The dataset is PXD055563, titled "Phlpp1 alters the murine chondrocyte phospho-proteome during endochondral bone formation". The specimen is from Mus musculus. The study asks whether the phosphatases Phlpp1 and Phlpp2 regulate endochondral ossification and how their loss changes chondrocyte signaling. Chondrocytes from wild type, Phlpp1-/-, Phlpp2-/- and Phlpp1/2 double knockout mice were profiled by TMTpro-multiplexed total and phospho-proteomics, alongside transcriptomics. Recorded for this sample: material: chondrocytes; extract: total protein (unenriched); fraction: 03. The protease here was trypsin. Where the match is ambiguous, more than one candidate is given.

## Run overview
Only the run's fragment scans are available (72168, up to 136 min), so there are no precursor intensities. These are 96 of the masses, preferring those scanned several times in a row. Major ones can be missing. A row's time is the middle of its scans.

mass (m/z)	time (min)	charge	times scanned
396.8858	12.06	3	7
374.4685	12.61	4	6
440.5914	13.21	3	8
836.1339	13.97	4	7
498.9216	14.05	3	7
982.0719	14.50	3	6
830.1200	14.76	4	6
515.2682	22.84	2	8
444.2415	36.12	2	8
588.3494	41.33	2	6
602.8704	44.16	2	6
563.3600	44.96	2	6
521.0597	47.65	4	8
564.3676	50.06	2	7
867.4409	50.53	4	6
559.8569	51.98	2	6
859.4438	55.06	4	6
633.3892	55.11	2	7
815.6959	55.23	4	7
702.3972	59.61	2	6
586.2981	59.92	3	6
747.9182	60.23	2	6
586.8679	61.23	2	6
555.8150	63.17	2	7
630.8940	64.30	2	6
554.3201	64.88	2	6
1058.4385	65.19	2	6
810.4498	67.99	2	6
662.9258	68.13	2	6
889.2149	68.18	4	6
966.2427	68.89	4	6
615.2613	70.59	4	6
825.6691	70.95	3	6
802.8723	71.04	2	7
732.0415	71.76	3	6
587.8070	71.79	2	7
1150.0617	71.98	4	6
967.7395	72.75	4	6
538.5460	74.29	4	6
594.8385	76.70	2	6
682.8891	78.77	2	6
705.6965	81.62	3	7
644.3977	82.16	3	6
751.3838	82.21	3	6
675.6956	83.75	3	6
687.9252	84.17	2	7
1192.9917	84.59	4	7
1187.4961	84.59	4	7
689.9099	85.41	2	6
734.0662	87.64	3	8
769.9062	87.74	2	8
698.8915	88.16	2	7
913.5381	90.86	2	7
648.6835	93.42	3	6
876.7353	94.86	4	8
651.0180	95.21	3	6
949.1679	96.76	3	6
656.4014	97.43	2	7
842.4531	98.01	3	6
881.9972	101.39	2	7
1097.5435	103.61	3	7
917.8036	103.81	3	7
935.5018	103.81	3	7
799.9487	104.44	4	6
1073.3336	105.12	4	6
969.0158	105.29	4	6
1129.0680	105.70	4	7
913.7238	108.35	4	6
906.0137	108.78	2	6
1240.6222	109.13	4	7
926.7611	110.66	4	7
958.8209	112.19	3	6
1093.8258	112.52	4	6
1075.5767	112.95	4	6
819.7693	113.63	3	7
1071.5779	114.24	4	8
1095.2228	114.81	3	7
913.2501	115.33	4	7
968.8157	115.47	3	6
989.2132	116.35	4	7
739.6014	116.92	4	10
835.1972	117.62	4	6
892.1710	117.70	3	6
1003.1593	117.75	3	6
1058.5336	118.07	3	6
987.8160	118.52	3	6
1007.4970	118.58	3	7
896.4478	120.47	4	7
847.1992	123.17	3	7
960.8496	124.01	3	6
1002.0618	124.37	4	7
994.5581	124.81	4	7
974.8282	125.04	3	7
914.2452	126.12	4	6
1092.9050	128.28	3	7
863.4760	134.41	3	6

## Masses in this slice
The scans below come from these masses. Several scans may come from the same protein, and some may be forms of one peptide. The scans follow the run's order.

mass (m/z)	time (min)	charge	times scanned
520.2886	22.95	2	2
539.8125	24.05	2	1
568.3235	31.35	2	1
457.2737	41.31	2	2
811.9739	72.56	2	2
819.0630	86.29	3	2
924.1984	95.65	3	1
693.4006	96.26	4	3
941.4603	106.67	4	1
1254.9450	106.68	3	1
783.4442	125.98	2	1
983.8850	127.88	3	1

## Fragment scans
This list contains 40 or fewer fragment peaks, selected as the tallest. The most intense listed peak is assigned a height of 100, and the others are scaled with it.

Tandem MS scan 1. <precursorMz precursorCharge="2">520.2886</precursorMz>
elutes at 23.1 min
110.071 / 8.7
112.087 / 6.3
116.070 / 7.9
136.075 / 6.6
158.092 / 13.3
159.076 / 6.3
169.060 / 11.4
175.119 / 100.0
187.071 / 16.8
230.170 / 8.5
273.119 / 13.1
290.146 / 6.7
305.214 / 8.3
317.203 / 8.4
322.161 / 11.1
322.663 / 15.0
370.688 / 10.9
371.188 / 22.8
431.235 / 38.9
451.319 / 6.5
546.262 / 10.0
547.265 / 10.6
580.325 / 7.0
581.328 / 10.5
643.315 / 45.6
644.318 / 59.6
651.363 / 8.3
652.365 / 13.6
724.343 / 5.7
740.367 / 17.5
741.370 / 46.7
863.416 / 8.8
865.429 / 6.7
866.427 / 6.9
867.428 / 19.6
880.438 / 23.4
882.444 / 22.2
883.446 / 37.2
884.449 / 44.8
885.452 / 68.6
Fragment ions: [(175.119, "y1 +R"), (290.146, "y2 +D"), (580.325, "b3 +[TMTpro]-TSS"), (651.363, "b4 +A"), (158.092, "y1-NH3"), (273.119, "y2-NH3"), (112.087, "immonium R-NH3"), (305.214, "tag ion")]
Match: [TMTpro]-TSSAVDR (prob. 95%)
Source protein: Transcriptional repressor p66 alpha (Gatad2a, Q8CHY6)

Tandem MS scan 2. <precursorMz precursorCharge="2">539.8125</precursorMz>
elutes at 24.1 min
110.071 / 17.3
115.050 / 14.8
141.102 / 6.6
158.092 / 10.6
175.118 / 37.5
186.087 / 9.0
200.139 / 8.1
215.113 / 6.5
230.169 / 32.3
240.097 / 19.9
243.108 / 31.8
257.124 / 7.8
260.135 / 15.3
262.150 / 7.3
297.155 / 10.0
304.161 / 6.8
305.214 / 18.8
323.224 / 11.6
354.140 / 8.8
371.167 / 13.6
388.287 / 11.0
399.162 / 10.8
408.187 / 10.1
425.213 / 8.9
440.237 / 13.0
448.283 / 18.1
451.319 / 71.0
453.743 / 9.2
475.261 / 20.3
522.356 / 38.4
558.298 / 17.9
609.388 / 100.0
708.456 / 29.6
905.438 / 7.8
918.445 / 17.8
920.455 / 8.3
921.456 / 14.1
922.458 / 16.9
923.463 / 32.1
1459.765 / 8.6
Fragment ions: [(451.319, "y1 +K[TMTpro]"), (522.356, "y2 +A"), (609.388, "y3 +S"), (708.456, "y4 +V"), (115.050, "b2 +GG"), (243.108, "b3 +Q"), (371.167, "b4 +Q"), (354.140, "b4-NH3"), (215.113, "a3"), (158.092, "GQ-CO internal"), (186.087, "GQ internal"), (257.124, "QQ internal"), (305.214, "tag ion")]
Match: GGQQVSAK[TMTpro] (prob. 99%)
Source protein: Transcriptional repressor p66 alpha (Gatad2a, Q8CHY6)

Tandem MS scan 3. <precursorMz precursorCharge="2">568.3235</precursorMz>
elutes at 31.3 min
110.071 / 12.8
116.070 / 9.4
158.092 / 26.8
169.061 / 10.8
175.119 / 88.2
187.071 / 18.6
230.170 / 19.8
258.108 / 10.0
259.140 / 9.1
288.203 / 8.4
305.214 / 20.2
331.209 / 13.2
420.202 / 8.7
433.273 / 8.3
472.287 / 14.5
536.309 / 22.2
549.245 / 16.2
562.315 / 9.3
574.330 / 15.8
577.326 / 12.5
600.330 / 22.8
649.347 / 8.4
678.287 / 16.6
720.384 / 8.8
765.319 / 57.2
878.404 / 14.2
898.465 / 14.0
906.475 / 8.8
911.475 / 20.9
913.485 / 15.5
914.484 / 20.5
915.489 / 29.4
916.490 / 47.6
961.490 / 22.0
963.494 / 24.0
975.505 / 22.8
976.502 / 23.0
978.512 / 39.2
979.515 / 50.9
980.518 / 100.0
Fragment ions: [(175.119, "y1 +R"), (288.203, "y2 +L"), (574.330, "y5 +SAQ"), (433.273, "b1 +[TMTpro]-Q"), (562.315, "b2 +E"), (649.347, "b3 +S"), (720.384, "b4 +A"), (158.092, "y1-NH3"), (305.214, "tag ion")]
Match: [TMTpro]-QESAQLR (prob. 99%)
Source protein: FYVE and coiled-coil domain-containing protein 1 (Fyco1, Q8VDC1)

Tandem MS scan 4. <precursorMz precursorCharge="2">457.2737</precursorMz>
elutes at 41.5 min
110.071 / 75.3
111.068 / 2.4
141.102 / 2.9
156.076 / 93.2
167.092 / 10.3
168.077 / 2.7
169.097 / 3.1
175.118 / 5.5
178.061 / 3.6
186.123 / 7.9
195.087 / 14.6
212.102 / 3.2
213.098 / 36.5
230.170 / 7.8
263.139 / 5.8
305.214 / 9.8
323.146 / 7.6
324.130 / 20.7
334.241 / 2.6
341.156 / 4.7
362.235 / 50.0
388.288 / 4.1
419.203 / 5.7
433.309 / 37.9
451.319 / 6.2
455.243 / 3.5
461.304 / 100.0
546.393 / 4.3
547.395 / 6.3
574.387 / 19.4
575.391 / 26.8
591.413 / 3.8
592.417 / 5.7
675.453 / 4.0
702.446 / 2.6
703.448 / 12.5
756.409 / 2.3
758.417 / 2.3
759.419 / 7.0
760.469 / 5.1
Fragment ions: no assignments
Match: no peptide assigned

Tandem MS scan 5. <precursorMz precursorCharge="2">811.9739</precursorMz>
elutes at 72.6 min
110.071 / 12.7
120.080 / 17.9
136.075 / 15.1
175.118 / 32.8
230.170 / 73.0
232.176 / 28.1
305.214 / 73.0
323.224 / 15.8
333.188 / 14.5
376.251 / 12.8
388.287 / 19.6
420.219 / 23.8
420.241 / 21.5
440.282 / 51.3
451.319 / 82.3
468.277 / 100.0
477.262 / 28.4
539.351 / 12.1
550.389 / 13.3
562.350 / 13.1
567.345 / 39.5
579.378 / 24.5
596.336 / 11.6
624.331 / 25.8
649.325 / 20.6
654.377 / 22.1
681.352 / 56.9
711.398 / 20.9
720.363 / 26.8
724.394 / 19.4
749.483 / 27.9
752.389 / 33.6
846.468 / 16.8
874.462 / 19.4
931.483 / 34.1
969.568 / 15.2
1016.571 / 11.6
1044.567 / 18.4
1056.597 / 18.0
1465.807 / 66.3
Fragment ions: [(451.319, "y1 +K[TMTpro]"), (579.378, "y2 +Q"), (749.483, "y4 +GL"), (969.568, "y6 +GY"), (1056.597, "y7 +S"), (468.277, "b1 +[TMTpro]-Y"), (567.345, "b2 +V"), (654.377, "b3 +S"), (711.398, "b4 +G"), (874.462, "b5 +Y"), (931.483, "b6 +G"), (1044.567, "b7 +L"), (562.350, "y2-NH3"), (440.282, "a1"), (539.351, "a2"), (846.468, "a5"), (1016.571, "a7"), (136.075, "immonium Y"), (305.214, "tag ion")]
Match: [TMTpro]-YVSGYGLQK[TMTpro] (prob. 99%)
Source protein: GPI-anchor transamidase component PIGT (Pigt, Q8BXQ2)

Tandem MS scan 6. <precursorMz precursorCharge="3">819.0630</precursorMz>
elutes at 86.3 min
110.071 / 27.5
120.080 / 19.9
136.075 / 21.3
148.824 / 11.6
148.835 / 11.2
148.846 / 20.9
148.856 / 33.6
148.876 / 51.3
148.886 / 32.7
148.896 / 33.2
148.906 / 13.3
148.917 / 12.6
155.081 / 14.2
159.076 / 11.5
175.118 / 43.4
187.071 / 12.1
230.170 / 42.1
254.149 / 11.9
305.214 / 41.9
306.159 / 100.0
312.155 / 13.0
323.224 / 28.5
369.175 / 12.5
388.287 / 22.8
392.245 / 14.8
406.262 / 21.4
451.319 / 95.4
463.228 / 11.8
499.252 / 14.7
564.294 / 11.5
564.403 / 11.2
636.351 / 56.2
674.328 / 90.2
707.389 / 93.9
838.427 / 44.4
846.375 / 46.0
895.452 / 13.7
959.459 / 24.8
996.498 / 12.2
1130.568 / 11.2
Fragment ions: [(175.118, "y1 +R"), (306.159, "y2 +M"), (674.328, "y6"), (846.375, "y8 +GD"), (959.459, "y9 +L"), (406.262, "b1 +[TMTpro]-T"), (636.351, "b3 +TE"), (707.389, "b4 +A"), (838.427, "b5 +M"), (895.452, "b6 +G"), (996.498, "b7 +T"), (155.081, "GP internal"), (159.076, "GT internal"), (187.071, "GE internal"), (254.149, "GPV internal"), (312.155, "PVD internal"), (369.175, "DGPV internal"), (305.214, "tag ion")]
Match: [TMTpro]-TTEAMGTGSGEGLLGDGPVDMR (prob. 99%)
Source protein: Transcriptional repressor p66 alpha (Gatad2a, Q8CHY6)

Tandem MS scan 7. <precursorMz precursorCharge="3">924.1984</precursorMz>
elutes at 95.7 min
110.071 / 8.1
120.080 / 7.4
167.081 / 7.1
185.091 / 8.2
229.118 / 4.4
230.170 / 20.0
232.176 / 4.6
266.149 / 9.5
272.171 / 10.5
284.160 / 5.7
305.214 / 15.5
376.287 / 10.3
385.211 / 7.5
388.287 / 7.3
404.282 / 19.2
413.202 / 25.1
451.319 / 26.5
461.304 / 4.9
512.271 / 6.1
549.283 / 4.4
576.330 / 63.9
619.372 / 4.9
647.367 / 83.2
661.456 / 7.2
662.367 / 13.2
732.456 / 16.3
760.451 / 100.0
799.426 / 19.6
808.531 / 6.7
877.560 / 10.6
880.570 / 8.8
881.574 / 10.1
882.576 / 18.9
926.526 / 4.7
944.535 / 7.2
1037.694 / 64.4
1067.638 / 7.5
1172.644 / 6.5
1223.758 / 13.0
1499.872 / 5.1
Fragment ions: [(451.319, "y1 +K[TMTpro]"), (1037.694, "y4 +PGK[TMTpro]"), (1223.758, "y6 +GE"), (1499.872, "y8 +FE"), (404.282, "b1 +[TMTpro]-V"), (461.304, "b2 +G"), (576.330, "b3 +D"), (647.367, "b4 +A"), (760.451, "b5 +I"), (944.535, "b7 +PS"), (1172.644, "b9 +VE"), (926.526, "b7-H2O"), (376.287, "a1"), (619.372, "a4"), (732.456, "a5"), (167.081, "PS-H2O internal"), (185.091, "PS internal"), (229.118, "VE internal"), (266.149, "PSV-H2O internal"), (284.160, "PSV internal"), (413.202, "PSVE internal"), (512.271, "PSVEV internal"), (120.080, "immonium F"), (305.214, "tag ion")]
Match: [TMTpro]-VGDAIPSVEVFEGEPGK[TMTpro]K[TMTpro] (prob. 99%)
Source protein: Peroxiredoxin-5, mitochondrial (Prdx5, P99029)

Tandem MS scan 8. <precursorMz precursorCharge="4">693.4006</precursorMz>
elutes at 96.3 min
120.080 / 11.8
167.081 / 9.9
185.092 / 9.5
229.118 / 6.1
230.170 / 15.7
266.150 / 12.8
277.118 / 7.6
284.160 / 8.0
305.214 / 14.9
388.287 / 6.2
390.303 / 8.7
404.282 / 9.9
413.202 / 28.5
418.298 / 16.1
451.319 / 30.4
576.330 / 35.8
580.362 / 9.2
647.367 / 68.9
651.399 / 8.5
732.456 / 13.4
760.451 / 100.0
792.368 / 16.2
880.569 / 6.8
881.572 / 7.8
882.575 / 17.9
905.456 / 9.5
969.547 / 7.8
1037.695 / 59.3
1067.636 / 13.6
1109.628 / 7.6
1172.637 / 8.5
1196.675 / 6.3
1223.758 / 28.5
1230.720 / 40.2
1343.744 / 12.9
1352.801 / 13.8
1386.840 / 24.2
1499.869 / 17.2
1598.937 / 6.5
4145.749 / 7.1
Same neutral mass as scan 7, at another charge. The peaks in common include that scan's b3, b4, b5, b9, y1, y4, y6 and y8.
Fragment ions: [(451.319, "y1 +K[TMTpro]"), (1037.695, "y4 +PGK[TMTpro]"), (1223.758, "y6 +GE"), (1352.801, "y7 +E"), (1499.869, "y8 +F"), (1598.937, "y9 +V"), (404.282, "b1 +[TMTpro]-V"), (576.330, "b3 +GD"), (647.367, "b4 +A"), (760.451, "b5 +I"), (1172.637, "b9"), (732.456, "a5"), (167.081, "PS-H2O internal"), (185.092, "PS internal"), (229.118, "VE internal"), (266.150, "PSV-H2O internal"), (277.118, "FE internal"), (284.160, "PSV internal"), (413.202, "PSVE internal"), (120.080, "immonium F"), (305.214, "tag ion")]
Match: [TMTpro]-VGDAIPSVEVFEGEPGK[TMTpro]K[TMTpro] (prob. 99%)
Source protein: Peroxiredoxin-5, mitochondrial (Prdx5, P99029)

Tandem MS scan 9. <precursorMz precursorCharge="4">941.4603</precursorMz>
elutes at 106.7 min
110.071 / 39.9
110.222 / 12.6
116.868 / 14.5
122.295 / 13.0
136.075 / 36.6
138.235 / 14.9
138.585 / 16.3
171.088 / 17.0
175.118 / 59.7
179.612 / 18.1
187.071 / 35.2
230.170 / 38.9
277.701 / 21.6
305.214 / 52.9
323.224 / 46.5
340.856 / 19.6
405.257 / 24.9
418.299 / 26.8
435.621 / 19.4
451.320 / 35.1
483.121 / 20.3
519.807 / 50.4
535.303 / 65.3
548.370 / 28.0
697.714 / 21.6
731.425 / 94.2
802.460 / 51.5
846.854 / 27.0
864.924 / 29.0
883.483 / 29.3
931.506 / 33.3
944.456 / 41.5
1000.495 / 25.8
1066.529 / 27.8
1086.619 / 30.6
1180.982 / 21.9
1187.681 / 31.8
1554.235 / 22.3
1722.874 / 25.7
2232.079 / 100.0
Fragment ions: [(175.118, "y1 +R"), (864.924, "y14++"), (1000.495, "y17++ +LSA"), (2232.079, "y19 +TM"), (535.303, "b2 +[TMTpro]-TE"), (731.425, "b4 +PV"), (802.460, "b5 +A"), (931.506, "b6 +E"), (305.214, "tag ion")]
Match: [TMTpro]-TEPVAEEGEDAVTMLSAPEALTEEEQEELRR (prob. 90%)
Source protein: Tumor protein D52 (Tpd52, Q62393)

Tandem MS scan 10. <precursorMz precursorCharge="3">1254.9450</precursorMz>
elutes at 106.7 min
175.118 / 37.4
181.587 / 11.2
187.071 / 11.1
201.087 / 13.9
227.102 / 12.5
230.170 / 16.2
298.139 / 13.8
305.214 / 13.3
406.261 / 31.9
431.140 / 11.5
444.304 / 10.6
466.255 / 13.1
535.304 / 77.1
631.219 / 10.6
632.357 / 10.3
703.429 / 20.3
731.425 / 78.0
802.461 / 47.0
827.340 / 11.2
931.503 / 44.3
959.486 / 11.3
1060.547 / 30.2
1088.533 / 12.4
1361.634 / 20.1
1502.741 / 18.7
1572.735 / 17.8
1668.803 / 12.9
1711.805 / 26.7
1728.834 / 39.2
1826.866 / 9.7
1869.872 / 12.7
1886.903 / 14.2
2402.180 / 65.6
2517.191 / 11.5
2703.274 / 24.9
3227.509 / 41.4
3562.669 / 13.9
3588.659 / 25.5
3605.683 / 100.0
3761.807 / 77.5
The same neutral mass as scan 9, at another charge and at about the same time. Shared peaks include scan 9's b2, b4, b5, b6 and y1.
Fragment ions: [(175.118, "y1 +R"), (444.304, "y3 +LR"), (959.486, "y7"), (1088.533, "y8 +E"), (1502.741, "y12"), (1728.834, "y14 +PE"), (1886.903, "y16 +SA"), (2402.180, "y21"), (2517.191, "y22 +D"), (2703.274, "y24 +GE"), (406.261, "b1 +[TMTpro]-T"), (535.304, "b2 +E"), (632.357, "b3 +P"), (731.425, "b4 +V"), (802.461, "b5 +A"), (931.503, "b6 +E"), (1060.547, "b7 +E"), (1361.634, "b10 +GED"), (1711.805, "y14-NH3"), (1869.872, "y16-NH3"), (703.429, "a4"), (187.071, "EG internal"), (201.087, "AE internal"), (227.102, "EP internal"), (298.139, "APE internal"), (431.140, "EGED internal"), (305.214, "tag ion")]
Match: [TMTpro]-TEPVAEEGEDAVTMLSAPEALTEEEQEELRR (prob. 99%)
Source protein: Tumor protein D52 (Tpd52, Q62393)

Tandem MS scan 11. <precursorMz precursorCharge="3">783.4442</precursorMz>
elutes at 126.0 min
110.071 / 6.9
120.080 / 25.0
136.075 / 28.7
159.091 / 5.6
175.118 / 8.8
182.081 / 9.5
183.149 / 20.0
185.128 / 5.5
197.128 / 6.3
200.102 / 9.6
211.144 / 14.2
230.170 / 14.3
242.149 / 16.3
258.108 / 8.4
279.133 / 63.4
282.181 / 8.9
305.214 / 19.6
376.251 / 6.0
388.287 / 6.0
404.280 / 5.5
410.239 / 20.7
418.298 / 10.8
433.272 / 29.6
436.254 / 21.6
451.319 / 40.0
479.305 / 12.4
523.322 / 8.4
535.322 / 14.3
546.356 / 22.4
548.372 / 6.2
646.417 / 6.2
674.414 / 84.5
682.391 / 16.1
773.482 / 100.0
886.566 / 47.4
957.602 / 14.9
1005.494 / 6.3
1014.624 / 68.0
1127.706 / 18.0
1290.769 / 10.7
Fragment ions: [(182.081, "y1 +Y"), (279.133, "y2 +P"), (433.272, "b1 +[TMTpro]-Q"), (546.356, "b2 +L"), (674.414, "b3 +Q"), (773.482, "b4 +V"), (886.566, "b5 +L"), (957.602, "b6 +A"), (1014.624, "b7 +G"), (1127.706, "b8 +I"), (1290.769, "b9 +Y"), (646.417, "a3"), (183.149, "PI-CO internal"), (185.128, "LA internal"), (200.102, "AQ internal"), (211.144, "PI internal"), (242.149, "LQ internal"), (258.108, "QE internal"), (282.181, "PIA internal"), (410.239, "PIAQ internal"), (523.322, "PIAQI internal"), (136.075, "immonium Y"), (305.214, "tag ion")]
Match: [TMTpro]-QLQVLAGIYPIAQIQEPY (prob. 99%)
Source protein: Guanine nucleotide-binding protein-like 1 (Gnl1, P36916)

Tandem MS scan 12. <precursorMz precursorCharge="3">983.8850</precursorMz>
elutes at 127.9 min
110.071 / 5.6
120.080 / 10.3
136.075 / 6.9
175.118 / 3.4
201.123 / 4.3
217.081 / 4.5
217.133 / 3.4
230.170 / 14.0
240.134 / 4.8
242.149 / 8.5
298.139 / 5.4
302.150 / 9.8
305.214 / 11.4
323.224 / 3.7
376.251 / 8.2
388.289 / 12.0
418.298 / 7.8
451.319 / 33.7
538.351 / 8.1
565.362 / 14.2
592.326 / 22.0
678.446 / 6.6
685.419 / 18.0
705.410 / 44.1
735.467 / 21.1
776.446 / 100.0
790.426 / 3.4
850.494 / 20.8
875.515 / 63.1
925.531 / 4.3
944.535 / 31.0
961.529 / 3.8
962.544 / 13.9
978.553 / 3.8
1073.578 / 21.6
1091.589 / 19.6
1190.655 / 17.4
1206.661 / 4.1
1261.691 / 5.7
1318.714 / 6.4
Fragment ions: [(451.319, "y1 +K[TMTpro]"), (565.362, "y2 +N"), (678.446, "y3 +L"), (735.467, "y4 +G"), (850.494, "y5 +N[Deamidated]"), (978.553, "y6 +Q"), (1206.661, "y8 +DL"), (376.251, "b1 +[TMTpro]-A"), (592.326, "b3 +SE"), (705.410, "b4 +L"), (776.446, "b5 +A"), (875.515, "b6 +V"), (962.544, "b7 +S"), (1091.589, "b8 +E"), (1190.655, "b9 +V"), (1261.691, "b10 +A"), (1318.714, "b11 +G"), (961.529, "y6-NH3"), (944.535, "b7-H2O"), (1073.578, "b8-H2O"), (217.081, "SE internal"), (242.149, "LQ internal"), (305.214, "tag ion")]
Match: [TMTpro]-ASELAVSEVAGLLQADLQN[Deamidated]GLNK[TMTpro] (prob. 99%)
Source protein: Calcium-transporting ATPase type 2C member 1 (Atp2c1, Q80XR2)

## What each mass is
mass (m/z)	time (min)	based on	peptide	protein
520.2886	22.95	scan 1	[TMTpro]-TSSAVDR	Gatad2a
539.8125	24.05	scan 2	GGQQVSAK[TMTpro]	Gatad2a
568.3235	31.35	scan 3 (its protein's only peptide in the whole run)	[TMTpro]-QESAQLR	Fyco1 (rests on one peptide)
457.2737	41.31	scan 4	unlabelled	-
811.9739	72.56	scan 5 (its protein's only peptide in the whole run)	[TMTpro]-YVSGYGLQK[TMTpro]	Pigt (rests on one peptide)
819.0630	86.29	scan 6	[TMTpro]-TTEAMGTGSGEGLLGDGPVDMR	Gatad2a
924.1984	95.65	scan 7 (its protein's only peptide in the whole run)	[TMTpro]-VGDAIPSVEVFEGEPGK[TMTpro]K[TMTpro]	Prdx5 (rests on one peptide)
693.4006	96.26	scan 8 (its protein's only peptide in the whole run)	[TMTpro]-VGDAIPSVEVFEGEPGK[TMTpro]K[TMTpro]	Prdx5 (rests on one peptide)
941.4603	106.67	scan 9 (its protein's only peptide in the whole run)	[TMTpro]-TEPVAEEGEDAVTMLSAPEALTEEEQEELRR	Tpd52 (rests on one peptide)
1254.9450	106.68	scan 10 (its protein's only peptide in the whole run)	[TMTpro]-TEPVAEEGEDAVTMLSAPEALTEEEQEELRR	Tpd52 (rests on one peptide)
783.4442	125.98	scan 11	[TMTpro]-QLQVLAGIYPIAQIQEPY	Gnl1
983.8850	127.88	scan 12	[TMTpro]-ASELAVSEVAGLLQADLQN[Deamidated]GLNK[TMTpro]	Atp2c1

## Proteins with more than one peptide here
- Scans 1, 2 and 6: 3 peptides of Transcriptional repressor p66 alpha (Gatad2a, Q8CHY6). These scans cover residues 61-82, 222-229 and 602-608 of its 629 residues.